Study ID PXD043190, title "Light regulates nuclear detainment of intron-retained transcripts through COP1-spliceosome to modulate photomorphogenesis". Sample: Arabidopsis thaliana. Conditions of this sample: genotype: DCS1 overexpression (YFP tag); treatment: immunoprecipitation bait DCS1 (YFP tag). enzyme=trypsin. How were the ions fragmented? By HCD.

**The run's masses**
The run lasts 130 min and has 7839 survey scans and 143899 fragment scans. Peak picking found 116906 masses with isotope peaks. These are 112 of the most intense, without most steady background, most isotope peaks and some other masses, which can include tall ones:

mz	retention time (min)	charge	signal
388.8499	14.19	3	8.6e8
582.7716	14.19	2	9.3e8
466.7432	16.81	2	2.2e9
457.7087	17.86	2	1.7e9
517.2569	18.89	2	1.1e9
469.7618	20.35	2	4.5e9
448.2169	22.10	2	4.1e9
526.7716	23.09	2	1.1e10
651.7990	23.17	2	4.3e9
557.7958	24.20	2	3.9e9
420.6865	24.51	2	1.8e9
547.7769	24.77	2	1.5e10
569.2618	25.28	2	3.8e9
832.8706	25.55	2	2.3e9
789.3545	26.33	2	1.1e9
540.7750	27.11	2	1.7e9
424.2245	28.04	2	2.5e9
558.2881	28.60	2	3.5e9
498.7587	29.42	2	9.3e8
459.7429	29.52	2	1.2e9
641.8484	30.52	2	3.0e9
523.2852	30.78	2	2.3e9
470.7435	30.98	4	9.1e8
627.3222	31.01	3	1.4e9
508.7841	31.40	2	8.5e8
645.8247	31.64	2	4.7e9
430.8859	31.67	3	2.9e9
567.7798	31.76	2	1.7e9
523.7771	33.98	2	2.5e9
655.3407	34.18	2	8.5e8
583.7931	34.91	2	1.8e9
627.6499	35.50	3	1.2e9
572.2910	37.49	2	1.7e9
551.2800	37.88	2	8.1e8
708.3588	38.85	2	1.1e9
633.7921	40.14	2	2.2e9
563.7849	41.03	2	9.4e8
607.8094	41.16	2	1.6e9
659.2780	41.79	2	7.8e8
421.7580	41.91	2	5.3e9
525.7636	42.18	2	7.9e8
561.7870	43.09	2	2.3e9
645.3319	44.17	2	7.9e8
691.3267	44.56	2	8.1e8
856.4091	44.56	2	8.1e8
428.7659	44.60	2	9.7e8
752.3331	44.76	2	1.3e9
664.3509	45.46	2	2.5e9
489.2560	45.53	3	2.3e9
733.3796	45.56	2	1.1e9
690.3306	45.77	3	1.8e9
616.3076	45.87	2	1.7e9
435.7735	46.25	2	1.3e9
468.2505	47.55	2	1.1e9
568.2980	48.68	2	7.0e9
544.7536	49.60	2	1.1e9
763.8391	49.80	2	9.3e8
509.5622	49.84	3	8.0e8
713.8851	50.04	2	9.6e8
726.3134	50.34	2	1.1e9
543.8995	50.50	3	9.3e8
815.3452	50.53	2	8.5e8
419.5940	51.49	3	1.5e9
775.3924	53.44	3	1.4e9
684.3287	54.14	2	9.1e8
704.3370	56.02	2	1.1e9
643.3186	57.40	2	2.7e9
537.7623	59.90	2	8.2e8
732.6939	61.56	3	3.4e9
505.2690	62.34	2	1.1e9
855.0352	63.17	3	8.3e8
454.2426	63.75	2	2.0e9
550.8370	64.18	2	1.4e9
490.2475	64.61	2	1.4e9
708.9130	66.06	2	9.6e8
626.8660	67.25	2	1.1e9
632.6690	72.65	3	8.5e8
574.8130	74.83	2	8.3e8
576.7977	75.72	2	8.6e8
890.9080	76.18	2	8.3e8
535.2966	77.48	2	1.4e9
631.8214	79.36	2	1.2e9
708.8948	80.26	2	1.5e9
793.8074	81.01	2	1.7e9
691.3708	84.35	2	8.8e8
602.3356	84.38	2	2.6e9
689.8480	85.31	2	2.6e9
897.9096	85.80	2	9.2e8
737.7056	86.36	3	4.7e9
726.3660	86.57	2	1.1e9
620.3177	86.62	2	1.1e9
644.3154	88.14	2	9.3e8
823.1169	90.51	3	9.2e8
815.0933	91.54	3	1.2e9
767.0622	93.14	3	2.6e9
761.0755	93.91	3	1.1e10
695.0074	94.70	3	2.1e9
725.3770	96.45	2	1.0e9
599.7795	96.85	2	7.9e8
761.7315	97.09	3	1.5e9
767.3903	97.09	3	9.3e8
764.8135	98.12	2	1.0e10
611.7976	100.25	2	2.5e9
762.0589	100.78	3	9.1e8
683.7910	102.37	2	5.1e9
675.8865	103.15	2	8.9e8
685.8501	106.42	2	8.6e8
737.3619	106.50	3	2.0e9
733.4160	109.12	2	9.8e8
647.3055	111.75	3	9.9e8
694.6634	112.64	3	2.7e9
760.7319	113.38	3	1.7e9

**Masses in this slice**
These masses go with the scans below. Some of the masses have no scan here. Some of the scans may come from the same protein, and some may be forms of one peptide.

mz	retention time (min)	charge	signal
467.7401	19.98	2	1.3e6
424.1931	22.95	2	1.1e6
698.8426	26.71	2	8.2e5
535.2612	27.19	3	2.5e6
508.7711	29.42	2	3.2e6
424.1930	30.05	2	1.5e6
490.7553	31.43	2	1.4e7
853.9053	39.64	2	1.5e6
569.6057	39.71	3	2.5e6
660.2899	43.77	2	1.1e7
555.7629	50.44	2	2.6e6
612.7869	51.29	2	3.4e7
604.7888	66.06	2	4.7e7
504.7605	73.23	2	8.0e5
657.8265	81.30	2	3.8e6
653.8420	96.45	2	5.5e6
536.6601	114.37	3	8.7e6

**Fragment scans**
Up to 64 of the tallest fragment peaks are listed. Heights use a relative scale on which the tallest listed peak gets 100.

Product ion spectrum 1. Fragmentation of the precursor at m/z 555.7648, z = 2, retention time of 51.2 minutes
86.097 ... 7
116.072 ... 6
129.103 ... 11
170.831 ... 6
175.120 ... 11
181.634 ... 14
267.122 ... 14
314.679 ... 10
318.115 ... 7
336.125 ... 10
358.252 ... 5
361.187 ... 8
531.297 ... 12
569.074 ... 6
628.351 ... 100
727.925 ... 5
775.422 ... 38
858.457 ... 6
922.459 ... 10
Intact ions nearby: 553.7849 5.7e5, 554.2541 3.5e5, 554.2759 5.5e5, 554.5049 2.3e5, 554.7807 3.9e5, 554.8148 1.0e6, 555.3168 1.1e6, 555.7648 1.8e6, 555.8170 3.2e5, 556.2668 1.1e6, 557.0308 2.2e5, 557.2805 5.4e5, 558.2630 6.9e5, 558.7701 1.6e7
Assigned peaks: 175.120 [y1 +R] | 361.187 [y3 +AD] | 531.297 [y5 +GI] | 628.351 [y6 +P] | 314.679 [y6 2+] | 775.422 [y7 +F] | 922.459 [y8 +M(+15.99)] | 336.125 [b3 +STM(+15.99)] | 858.457 [y8-CH4SO] | 318.115 [b3-H2O] | 86.097 [imm(L/I)]
Interpretation: STM(+15.99)FPGIADR [near certain]

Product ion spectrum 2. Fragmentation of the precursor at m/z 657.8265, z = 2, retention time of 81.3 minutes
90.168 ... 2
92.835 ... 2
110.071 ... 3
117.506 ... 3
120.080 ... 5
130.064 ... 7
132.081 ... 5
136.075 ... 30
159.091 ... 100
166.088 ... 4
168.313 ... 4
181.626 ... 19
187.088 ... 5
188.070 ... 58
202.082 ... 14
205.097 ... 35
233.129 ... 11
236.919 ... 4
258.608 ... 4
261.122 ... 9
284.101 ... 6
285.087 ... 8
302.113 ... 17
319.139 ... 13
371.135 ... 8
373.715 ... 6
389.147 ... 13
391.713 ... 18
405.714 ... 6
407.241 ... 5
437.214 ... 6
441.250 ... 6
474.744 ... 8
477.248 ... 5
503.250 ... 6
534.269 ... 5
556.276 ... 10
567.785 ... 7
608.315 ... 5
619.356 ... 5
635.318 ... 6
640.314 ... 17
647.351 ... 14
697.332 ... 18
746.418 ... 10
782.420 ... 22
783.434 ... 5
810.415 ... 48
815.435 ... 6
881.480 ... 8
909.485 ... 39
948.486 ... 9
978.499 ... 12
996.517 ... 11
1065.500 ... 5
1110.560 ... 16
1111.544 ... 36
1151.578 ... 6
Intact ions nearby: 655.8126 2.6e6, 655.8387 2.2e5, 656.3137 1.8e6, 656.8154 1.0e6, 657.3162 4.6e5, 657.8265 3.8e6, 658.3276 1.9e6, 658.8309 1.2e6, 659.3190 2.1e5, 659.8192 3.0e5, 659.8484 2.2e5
Assigned peaks: 205.097 [y1 +W] | 319.139 [y2 +N] | 1151.578 [y10] | 261.122 [b2 +YP] | 503.250 [b4 +IE] | 640.314 [b5 +H] | 697.332 [b6 +G] | 810.415 [b7 +I] | 405.714 [b7 2+] | 909.485 [b8 +V] | 996.517 [b9 +S] | 1110.560 [b10 +N] | 187.088 [y1-H2O] | 302.113 [y2-NH3] | 389.147 [y3-NH3] | 567.785 [y10-NH3 2+] | 978.499 [b9-H2O] | 233.129 [a2] | 782.420 [a7] | 202.082 [int(SN)] | 407.241 [int(HGIV)] | 437.214 [int(IEHG)] | 477.248 [int(PIEH)] | 534.269 [int(PIEHG)] | 647.351 [int(PIEHGI)] | 110.071 [imm(H)] | 136.075 [imm(Y)] | 159.091 [imm(W)]
Interpretation: YPIEHGIVSNW [near certain]

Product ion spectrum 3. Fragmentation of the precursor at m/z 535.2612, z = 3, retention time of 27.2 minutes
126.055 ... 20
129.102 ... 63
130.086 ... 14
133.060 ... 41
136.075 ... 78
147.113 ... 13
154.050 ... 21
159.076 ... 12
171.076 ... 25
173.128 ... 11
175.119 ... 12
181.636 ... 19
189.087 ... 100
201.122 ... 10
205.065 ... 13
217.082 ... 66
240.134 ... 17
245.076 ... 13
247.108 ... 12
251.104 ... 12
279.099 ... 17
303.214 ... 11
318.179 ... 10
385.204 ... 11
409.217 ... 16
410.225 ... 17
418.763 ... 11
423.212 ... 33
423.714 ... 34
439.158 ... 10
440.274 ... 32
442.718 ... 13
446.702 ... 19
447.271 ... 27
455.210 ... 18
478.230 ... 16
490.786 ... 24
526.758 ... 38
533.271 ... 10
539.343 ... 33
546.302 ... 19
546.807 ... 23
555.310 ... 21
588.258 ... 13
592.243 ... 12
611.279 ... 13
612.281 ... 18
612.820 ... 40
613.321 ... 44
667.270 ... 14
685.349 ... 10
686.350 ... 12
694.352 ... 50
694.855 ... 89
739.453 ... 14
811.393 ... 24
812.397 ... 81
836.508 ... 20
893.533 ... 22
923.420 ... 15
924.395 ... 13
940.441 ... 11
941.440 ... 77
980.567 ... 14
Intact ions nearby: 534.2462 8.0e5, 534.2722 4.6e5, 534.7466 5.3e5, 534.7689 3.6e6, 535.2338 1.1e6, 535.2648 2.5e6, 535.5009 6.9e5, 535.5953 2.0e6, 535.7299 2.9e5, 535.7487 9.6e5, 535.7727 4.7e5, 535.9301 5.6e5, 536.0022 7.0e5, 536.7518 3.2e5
Assigned peaks: 147.113 [y1 +K] | 303.214 [y2 +R] | 440.274 [y3 +H] | 539.343 [y4 +V] | 739.453 [y6 +SI] | 836.508 [y7 +P] | 418.763 [y7 2+] | 893.533 [y8 +G] | 447.271 [y8 2+] | 980.567 [y9 +S] | 490.786 [y9 2+] | 555.310 [y10 2+ +E] | 612.820 [y11 2+ +D] | 694.352 [y12 2+ +Y] | 217.082 [b2 +SE] | 129.102 [y1-H2O] | 130.086 [y1-NH3] | 546.302 [y10-H2O 2+] | 685.349 [y12-H2O 2+] | 189.087 [a2] | 136.075 [imm(Y)] | 546.807 [y10-H2O 2+ iso1] | 613.321 [y11 2+ iso1]
Interpretation: SEYDESGPSIVHRK [near certain]
Probable second peptide in the scan: KESLSDFSR (2+, m/z 534.77): 175.119 [y1] | 409.217 [y3] | 611.279 [y5] | 811.393 [y7] | 940.441 [y8]

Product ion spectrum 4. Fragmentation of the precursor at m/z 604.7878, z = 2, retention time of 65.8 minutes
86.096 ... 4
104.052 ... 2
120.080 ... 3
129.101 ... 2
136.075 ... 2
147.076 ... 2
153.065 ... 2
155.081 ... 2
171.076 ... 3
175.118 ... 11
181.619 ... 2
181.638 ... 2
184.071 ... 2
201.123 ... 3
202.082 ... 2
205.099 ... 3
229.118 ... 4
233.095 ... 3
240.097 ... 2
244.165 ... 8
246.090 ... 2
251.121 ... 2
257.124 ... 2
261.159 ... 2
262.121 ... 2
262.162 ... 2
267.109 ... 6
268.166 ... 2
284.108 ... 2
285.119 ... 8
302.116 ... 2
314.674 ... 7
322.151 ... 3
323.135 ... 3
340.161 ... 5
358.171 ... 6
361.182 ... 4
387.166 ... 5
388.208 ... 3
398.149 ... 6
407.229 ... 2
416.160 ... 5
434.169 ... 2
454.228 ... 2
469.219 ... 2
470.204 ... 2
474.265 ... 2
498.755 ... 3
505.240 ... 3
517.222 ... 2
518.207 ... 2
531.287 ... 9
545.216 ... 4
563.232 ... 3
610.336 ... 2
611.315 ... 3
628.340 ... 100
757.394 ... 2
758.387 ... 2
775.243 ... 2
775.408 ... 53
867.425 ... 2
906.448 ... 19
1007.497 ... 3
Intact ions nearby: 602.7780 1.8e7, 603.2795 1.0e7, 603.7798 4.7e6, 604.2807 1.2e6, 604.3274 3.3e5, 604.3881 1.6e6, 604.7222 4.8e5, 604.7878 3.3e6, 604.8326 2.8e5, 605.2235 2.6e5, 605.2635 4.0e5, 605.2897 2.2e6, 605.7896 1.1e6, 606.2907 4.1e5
Compared with scan 1, this peptide measures about 98.05 Da heavier. Shared peaks include scan 1's y1, y3, y5, y6, y6 2+ and y7. Shifted by that mass: scan 1's b3 to 434.169 (b5 here).
Assigned peaks: 175.118 [y1 +R] | 361.182 [y3 +AD] | 474.265 [y4 +I] | 531.287 [y5 +G] | 628.340 [y6 +P] | 314.674 [y6 2+] | 775.408 [y7 +F] | 388.208 [y7 2+] | 906.448 [y8 +M] | 1007.497 [y9 +T] | 202.082 [b3 +GGS] | 434.169 [b5 +TM] | 611.315 [y6-NH3] | 757.394 [y7-H2O] | 758.387 [y7-NH3] | 184.071 [b3-H2O] | 285.119 [b4-H2O] | 416.160 [b5-H2O] | 563.232 [b6-H2O] | 155.081 [int(PG)] | 205.099 [int(TM-CO)] | 233.095 [int(TM)] | 268.166 [int(PGI)] | 454.228 [int(PGIAD)] | 86.096 [imm(L/I)] | 104.052 [imm(M)] | 120.080 [imm(F)]
Interpretation: GGSTMFPGIADR [near certain]

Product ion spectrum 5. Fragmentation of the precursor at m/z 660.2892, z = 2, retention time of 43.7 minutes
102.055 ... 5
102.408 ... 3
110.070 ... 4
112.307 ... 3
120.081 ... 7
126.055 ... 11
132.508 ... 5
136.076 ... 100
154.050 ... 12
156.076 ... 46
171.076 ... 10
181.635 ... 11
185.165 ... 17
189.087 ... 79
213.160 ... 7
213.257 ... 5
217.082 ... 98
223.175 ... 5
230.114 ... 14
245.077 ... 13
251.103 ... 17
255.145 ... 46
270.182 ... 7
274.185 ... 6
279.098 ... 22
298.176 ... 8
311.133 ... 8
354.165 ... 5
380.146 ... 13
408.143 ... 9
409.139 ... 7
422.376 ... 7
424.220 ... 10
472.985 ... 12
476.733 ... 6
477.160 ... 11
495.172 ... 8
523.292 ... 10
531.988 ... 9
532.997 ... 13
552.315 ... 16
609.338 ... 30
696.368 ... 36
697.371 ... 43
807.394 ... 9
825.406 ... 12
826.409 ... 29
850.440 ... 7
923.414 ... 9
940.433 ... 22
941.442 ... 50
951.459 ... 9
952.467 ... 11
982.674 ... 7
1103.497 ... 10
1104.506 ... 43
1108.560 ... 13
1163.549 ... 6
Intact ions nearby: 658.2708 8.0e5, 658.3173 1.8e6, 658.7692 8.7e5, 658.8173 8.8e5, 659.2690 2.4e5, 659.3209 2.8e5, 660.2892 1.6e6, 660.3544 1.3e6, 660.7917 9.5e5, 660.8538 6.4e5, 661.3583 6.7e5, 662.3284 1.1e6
Against scan 3, the neutral mass is about 284.20 Da lighter. The peaks in common include scan 3's b2. Moved by the same mass: that scan's y3 to 156.076 (y1 here), y4 to 255.145 (y2 here), y7 to 552.315 (y5 here), y8 to 609.338 (y6 here), y9 to 696.368 (y7 here).
Assigned peaks: 156.076 [y1 +H] | 255.145 [y2 +V] | 552.315 [y5 +PSI] | 609.338 [y6 +G] | 696.368 [y7 +S] | 825.406 [y8 +E] | 940.433 [y9 +D] | 1103.497 [y10 +Y] | 217.082 [b2 +SE] | 380.146 [b3 +Y] | 495.172 [b4 +D] | 807.394 [y8-H2O] | 477.160 [b4-H2O] | 189.087 [a2] | 185.165 [int(IV-CO)] | 213.160 [int(IV)] | 245.077 [int(DE)] | 251.103 [int(YD-CO)] | 279.098 [int(YD)] | 298.176 [int(PSI)] | 408.143 [int(EYD)] | 102.055 [imm(E)] | 110.070 [imm(H)] | 136.076 [imm(Y)]
Interpretation: SEYDESGPSIVH [near certain]

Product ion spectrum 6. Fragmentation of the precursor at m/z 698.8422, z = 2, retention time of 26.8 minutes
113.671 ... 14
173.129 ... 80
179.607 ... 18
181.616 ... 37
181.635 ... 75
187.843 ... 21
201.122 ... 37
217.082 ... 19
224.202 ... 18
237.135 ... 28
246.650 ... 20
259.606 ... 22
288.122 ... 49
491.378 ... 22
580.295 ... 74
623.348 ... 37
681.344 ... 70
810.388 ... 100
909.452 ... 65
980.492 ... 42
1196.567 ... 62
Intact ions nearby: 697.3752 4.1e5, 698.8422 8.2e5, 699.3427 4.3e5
Assigned peaks: 580.295 [y5] | 681.344 [y6 +T] | 810.388 [y7 +E] | 909.452 [y8 +V] | 980.492 [y9 +A] | 1196.567 [y11 +SE] | 201.122 [b2 +SI] | 173.129 [a2] | 217.082 [int(SE)] | 288.122 [int(SEA)]
Interpretation: SISEAVETPGHNR [near certain]

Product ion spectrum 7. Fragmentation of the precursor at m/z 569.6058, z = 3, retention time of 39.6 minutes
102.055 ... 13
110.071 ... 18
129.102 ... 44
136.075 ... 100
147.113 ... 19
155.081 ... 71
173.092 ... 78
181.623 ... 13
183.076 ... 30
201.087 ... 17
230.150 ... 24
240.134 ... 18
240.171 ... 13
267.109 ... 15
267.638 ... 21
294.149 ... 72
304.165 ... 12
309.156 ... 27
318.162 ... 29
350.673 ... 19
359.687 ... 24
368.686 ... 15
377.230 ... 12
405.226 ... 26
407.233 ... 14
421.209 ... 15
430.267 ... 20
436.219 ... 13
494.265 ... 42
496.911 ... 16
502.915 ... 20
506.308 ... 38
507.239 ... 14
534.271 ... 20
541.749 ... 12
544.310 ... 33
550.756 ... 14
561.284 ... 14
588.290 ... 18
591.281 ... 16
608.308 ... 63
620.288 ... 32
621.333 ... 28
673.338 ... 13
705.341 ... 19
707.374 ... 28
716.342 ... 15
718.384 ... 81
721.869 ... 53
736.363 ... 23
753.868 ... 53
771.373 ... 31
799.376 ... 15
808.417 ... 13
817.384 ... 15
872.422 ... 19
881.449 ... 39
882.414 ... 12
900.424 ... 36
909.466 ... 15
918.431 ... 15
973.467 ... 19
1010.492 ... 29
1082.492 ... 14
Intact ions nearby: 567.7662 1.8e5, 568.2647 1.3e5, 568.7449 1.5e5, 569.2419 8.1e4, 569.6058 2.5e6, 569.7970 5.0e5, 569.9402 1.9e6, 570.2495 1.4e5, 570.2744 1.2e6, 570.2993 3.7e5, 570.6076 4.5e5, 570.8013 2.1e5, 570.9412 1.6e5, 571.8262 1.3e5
Assigned peaks: 147.113 [y1 +K] | 294.149 [y2 +M(+15.99)] | 407.233 [y3 +I] | 494.265 [y4 +S] | 608.308 [y5 +N] | 771.373 [y6 +Y] | 872.422 [y7 +T] | 973.467 [y8 +T] | 620.288 [y10 2+ +HE] | 705.341 [y12 2+ +GI] | 753.868 [y13 2+ +P] | 502.915 [y13 3+] | 201.087 [b2 +EA] | 129.102 [y1-H2O] | 230.150 [y2-CH4SO] | 430.267 [y4-CH4SO] | 544.310 [y5-CH4SO] | 591.281 [y5-NH3] | 707.374 [y6-CH4SO] | 808.417 [y7-CH4SO] | 909.466 [y8-CH4SO] | 588.290 [y10-CH4SO 2+] | 673.338 [y12-CH4SO 2+] | 721.869 [y13-CH4SO 2+] | 183.076 [b2-H2O] | 716.342 [b7-H2O] | 817.384 [b8-H2O] | 918.431 [b9-H2O] | 102.055 [a1] | 173.092 [a2] | 155.081 [int(PG)] | 267.109 [int(HE)] | 405.226 [int(PGIH)] | 534.271 [int(PGIHE)] | 110.071 [imm(H)] | 136.075 [imm(Y)]
Interpretation: EAPGIHETTYNSIM(+15.99)K [near certain]

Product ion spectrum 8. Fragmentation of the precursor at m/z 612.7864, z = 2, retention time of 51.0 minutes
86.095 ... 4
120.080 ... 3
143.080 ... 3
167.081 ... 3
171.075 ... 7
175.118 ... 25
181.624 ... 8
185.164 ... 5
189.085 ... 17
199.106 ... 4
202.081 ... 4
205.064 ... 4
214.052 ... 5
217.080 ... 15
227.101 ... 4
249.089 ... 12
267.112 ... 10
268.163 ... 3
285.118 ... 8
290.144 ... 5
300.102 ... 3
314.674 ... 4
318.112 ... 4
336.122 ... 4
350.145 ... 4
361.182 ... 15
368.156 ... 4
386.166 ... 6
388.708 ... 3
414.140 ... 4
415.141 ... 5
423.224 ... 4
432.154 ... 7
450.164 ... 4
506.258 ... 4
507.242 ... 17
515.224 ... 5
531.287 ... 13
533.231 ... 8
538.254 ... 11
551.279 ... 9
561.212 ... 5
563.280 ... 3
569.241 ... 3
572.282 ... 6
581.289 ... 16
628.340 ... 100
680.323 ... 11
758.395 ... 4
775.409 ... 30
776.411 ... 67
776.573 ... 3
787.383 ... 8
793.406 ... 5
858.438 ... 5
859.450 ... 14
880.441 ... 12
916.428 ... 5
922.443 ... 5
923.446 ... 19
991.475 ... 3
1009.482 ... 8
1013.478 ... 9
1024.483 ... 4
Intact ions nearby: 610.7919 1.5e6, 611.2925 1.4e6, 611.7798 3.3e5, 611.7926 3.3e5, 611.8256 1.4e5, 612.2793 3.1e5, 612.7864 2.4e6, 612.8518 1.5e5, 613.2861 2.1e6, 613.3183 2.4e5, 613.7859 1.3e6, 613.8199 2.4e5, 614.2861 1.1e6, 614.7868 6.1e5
Compared with scan 4, this peptide measures about 16.00 Da heavier. The peaks in common include scan 4's b3, y1, y3, y5, y6, y6 2+ and y7. Moved by the same mass: scan 4's b5 to 450.164, y8 to 922.443.
Assigned peaks: 175.118 [y1 +R] | 290.144 [y2 +D] | 361.182 [y3 +A] | 531.287 [y5 +GI] | 628.340 [y6 +P] | 314.674 [y6 2+] | 775.409 [y7 +F] | 922.443 [y8 +M(+15.99)] | 202.081 [b3 +GGS] | 450.164 [b5 +TM(+15.99)] | 285.118 [b4-H2O] | 386.166 [b5-CH4SO] | 432.154 [b5-H2O] | 533.231 [b6-CH4SO] | 268.163 [int(PGI)] | 318.112 [int(STM(+15.99)-H2O)] | 336.122 [int(STM(+15.99))] | 86.095 [imm(L/I)] | 120.080 [imm(F)]
Interpretation: GGSTM(+15.99)FPGIADR [near certain]

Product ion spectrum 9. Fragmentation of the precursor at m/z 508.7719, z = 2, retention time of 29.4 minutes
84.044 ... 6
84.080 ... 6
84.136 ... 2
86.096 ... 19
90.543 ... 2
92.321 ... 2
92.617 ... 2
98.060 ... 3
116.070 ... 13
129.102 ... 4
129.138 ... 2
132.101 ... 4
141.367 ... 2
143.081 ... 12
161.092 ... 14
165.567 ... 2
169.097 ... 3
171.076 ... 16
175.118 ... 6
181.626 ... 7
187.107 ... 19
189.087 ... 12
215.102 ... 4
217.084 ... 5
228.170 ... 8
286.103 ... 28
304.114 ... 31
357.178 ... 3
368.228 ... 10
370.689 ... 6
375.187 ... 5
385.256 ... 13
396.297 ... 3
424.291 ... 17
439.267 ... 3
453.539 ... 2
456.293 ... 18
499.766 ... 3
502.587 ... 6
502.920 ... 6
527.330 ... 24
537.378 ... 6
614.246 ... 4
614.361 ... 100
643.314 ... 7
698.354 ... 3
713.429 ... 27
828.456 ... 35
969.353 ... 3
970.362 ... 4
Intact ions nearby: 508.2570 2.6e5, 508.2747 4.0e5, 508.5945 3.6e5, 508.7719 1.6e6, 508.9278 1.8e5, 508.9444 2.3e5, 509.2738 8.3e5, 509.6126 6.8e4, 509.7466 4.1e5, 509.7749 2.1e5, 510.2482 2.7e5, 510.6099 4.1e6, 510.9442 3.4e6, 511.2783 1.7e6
Assigned peaks: 175.118 [y1 +R] | 385.256 [y3 +PI] | 456.293 [y4 +A] | 527.330 [y5 +A] | 614.361 [y6 +S] | 713.429 [y7 +V] | 828.456 [y8 +D] | 189.087 [b2 +ST] | 304.114 [b3 +D] | 368.228 [y3-NH3] | 439.267 [y4-NH3] | 171.076 [b2-H2O] | 286.103 [b3-H2O] | 161.092 [a2] | 499.766 [prec-H2O 2+] | 143.081 [int(AA)] | 169.097 [int(AP)] | 187.107 [int(VS)] | 215.102 [int(DV)] | 86.096 [imm(L/I)]
Interpretation: STDVSAAPIR [near certain]

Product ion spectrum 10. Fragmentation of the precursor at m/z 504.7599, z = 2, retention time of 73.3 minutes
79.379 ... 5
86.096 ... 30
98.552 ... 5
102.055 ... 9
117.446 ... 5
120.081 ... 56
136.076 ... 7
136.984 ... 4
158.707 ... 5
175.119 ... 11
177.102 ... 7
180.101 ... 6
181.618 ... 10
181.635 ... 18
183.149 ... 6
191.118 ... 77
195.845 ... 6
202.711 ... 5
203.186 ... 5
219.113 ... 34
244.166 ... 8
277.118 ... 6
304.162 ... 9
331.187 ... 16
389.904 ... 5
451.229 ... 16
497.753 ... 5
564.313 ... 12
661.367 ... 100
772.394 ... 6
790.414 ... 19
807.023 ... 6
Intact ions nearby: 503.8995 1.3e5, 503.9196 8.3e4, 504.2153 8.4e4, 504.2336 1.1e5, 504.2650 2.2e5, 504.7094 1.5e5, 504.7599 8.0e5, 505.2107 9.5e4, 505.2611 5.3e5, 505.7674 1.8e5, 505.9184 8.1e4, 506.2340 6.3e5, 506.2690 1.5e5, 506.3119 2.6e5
Assigned peaks: 175.119 [y1 +R] | 304.162 [y2 +E] | 451.229 [y3 +F] | 564.313 [y4 +L] | 661.367 [y5 +P] | 331.187 [y5 2+] | 790.414 [y6 +E] | 219.113 [b2 +AF] | 772.394 [y6-H2O] | 191.118 [a2] | 277.118 [int(FE)] | 86.096 [imm(L/I)] | 102.055 [imm(E)] | 120.081 [imm(F)]
Interpretation: AFEPLFER [near certain]

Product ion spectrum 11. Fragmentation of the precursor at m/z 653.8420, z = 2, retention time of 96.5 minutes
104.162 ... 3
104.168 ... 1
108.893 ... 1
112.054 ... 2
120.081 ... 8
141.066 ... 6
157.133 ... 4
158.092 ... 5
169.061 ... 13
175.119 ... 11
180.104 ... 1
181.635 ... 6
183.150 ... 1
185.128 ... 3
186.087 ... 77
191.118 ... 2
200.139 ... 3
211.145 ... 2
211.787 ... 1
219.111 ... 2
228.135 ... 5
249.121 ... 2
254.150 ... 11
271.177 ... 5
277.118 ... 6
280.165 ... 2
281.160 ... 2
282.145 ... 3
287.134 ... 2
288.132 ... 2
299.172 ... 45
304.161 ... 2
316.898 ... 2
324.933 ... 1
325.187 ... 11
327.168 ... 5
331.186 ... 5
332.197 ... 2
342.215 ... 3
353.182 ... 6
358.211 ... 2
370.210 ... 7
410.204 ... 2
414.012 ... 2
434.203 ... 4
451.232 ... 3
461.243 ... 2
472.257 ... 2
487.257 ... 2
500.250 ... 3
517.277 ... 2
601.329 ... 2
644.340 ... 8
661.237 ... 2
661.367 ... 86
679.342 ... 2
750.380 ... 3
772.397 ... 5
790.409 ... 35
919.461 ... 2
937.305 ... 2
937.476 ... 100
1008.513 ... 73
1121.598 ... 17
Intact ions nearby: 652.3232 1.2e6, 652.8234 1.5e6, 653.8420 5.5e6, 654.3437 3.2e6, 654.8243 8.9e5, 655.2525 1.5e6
Against scan 10, the neutral mass is about 298.16 Da heavier. Shared peaks include that scan's y1, y2, y3, y5, y5 2+ and y6. Moved by the same mass: that scan's b2 to 517.277 (b5 here).
Assigned peaks: 175.119 [y1 +R] | 304.161 [y2 +E] | 451.232 [y3 +F] | 661.367 [y5 +PL] | 331.186 [y5 2+] | 790.409 [y6 +E] | 937.476 [y7 +F] | 1008.513 [y8 +A] | 1121.598 [y9 +L] | 186.087 [b2 +AN] | 299.172 [b3 +L] | 370.210 [b4 +A] | 517.277 [b5 +F] | 287.134 [y2-NH3] | 434.203 [y3-NH3] | 644.340 [y5-NH3] | 772.397 [y6-H2O] | 919.461 [y7-H2O] | 169.061 [b2-NH3] | 281.160 [b3-H2O] | 282.145 [b3-NH3] | 353.182 [b4-NH3] | 500.250 [b5-NH3] | 158.092 [a2] | 271.177 [a3] | 342.215 [a4] | 157.133 [int(LA-CO)] | 183.150 [int(PL-CO)] | 185.128 [int(LA)] | 191.118 [int(AF-CO)] | 200.139 [int(NL-CO)] | 211.145 [int(PL)] | 219.111 [int(AF)] | 228.135 [int(NL)] | 249.121 [int(FE-CO)] | 277.118 [int(FE)] | 332.197 [int(LAF)] | 358.211 [int(PLF)] | 461.243 [int(LAFE)] | 487.257 [int(FEPL)] | 120.081 [imm(F)]
Interpretation: ANLAFEPLFER [near certain]

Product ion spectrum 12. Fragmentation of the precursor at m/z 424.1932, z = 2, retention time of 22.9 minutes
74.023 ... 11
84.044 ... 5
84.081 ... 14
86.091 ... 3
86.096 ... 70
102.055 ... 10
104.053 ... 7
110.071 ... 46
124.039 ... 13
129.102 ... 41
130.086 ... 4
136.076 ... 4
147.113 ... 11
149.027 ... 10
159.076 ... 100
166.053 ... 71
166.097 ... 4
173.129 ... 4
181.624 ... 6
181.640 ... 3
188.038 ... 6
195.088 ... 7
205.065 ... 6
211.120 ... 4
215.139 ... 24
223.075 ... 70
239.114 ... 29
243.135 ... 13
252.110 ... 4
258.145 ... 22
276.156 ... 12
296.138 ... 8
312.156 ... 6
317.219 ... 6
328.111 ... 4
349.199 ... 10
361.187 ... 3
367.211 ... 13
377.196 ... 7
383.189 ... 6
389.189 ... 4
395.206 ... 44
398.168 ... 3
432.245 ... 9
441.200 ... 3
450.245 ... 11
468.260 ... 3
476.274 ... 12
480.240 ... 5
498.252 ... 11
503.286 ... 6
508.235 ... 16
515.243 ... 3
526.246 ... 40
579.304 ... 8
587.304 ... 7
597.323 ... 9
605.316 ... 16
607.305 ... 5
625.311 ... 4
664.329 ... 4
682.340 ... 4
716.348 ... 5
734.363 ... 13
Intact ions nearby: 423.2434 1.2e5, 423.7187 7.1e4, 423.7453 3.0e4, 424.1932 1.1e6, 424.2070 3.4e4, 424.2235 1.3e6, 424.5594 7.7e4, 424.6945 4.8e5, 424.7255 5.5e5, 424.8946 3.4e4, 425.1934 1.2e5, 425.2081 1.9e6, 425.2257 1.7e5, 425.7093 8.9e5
Assigned peaks: 166.053 [y1 +M(+15.99)] | 223.075 [y2 +G] | 239.114 [b2 +HT] | 296.138 [b3 +G] | 395.206 [b4 +V] | 526.246 [b5 +M] | 625.311 [b6 +V] | 682.340 [b7 +G] | 102.055 [y1-CH4SO] | 159.076 [y2-CH4SO] | 205.065 [y2-H2O] | 258.145 [y3-CH4SO] | 389.189 [y4-CH4SO] | 377.196 [b4-H2O] | 508.235 [b5-H2O] | 607.305 [b6-H2O] | 664.329 [b7-H2O] | 211.120 [a2] | 367.211 [a4] | 498.252 [a5] | 597.323 [a6] | 104.053 [imm(M)] | 110.071 [imm(H)]
Interpretation: HTGVMVGM(+15.99) [near certain]

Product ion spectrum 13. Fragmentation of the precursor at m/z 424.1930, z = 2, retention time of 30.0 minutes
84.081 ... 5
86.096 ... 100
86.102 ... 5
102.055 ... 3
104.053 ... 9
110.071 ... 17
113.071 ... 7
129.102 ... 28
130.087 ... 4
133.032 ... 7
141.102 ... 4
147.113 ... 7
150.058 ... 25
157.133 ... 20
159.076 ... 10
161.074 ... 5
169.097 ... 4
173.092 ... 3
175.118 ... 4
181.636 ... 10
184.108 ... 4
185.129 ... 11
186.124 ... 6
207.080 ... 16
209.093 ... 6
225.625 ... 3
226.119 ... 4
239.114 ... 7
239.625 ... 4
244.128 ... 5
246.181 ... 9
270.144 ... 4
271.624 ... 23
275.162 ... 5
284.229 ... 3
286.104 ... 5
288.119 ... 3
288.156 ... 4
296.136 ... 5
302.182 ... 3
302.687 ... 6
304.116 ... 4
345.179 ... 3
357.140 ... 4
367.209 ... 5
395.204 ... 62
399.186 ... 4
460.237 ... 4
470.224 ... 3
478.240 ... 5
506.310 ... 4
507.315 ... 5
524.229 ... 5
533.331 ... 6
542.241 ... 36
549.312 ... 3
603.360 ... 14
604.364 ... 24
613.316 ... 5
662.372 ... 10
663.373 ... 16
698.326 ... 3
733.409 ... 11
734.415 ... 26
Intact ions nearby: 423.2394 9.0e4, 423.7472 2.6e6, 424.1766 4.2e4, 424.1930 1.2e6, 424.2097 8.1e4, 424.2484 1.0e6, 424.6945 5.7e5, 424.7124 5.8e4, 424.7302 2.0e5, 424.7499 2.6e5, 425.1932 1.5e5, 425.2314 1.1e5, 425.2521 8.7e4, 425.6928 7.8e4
The same precursor as scan 12, but 7 min later. A modification may sit on another residue here, which would move the fragments between the two sites. Recurring here: that scan's b2, b3 and b4.
Assigned peaks: 150.058 [y1 +M] | 207.080 [y2 +G] | 239.114 [b2 +HT] | 296.136 [b3 +G] | 395.204 [b4 +V] | 542.241 [b5 +M(+15.99)] | 271.624 [b5 2+] | 698.326 [b7 +VG] | 478.240 [b5-CH4SO] | 524.229 [b5-H2O] | 367.209 [a4] | 104.053 [imm(M)] | 110.071 [imm(H)]
Interpretation: HTGVM(+15.99)VGM [near certain]

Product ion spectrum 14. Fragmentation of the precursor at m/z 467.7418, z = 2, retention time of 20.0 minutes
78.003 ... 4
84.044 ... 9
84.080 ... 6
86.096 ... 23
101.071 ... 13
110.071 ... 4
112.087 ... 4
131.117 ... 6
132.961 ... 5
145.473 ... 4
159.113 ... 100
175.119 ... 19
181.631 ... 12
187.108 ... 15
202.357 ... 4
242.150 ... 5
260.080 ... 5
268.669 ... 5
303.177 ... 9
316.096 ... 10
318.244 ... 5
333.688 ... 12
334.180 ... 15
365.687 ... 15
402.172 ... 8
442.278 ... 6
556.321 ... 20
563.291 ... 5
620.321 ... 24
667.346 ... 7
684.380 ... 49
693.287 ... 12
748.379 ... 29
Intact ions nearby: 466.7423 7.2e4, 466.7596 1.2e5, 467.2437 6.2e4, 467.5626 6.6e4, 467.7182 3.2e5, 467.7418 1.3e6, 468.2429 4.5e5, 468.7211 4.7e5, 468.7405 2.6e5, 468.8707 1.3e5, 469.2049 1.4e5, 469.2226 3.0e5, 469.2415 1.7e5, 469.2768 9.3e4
Assigned peaks: 175.119 [y1 +R] | 303.177 [y2 +Q] | 563.291 [y4 +M(+15.99)L] | 620.321 [y5 +G] | 748.379 [y6 +Q] | 187.108 [b2 +SV] | 556.321 [y5-CH4SO] | 684.380 [y6-CH4SO] | 159.113 [a2] | 242.150 [int(LQ)] | 84.044 [imm(Q-NH3)] | 86.096 [imm(L/I)] | 101.071 [imm(Q)] | 112.087 [imm(R-NH3)]
Interpretation: SVQGM(+15.99)LQR [near certain]

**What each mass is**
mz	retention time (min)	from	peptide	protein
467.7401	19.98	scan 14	SVQGM(+15.99)LQR	SEC5A (or a close relative)
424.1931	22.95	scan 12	HTGVMVGM(+15.99)	ACT7 (or a close relative)
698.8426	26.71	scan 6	SISEAVETPGHNR	SEC5A
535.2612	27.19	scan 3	SEYDESGPSIVHRK	ACT7
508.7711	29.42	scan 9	STDVSAAPIR	NUDT3
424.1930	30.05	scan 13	HTGVM(+15.99)VGM	ACT7 (or a close relative)
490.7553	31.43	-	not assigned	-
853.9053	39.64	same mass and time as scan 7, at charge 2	EAPGIHETTYNSIM(+15.99)K	ACT7
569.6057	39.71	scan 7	EAPGIHETTYNSIM(+15.99)K	ACT7
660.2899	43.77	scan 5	SEYDESGPSIVH	ACT7
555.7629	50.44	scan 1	STM(+15.99)FPGIADR	ACT7
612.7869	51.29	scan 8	GGSTM(+15.99)FPGIADR	ACT7
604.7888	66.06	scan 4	GGSTMFPGIADR	ACT7
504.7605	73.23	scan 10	AFEPLFER	SEC5A (or a close relative)
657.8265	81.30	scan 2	YPIEHGIVSNW	ACT7 (or a close relative)
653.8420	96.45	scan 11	ANLAFEPLFER	SEC5A
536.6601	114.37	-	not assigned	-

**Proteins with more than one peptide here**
- Scans 1, 2, 3, 4, 5, 7, 8, 12 and 13: 7 peptides of Actin-7 (ACT7, P53492). These scans cover residues 42-49, 71-81, 272-286, 303-314 and 362-375 of its 377 residues. 2 of the peptides could also come from a close relative.
- Scans 6, 10, 11 and 14: 4 peptides of Exocyst complex component SEC5A (SEC5A, Q8S3U9). These scans cover residues 319-329, 338-345 and 982-994 of its 1090 residues. 2 of the peptides could also come from a close relative.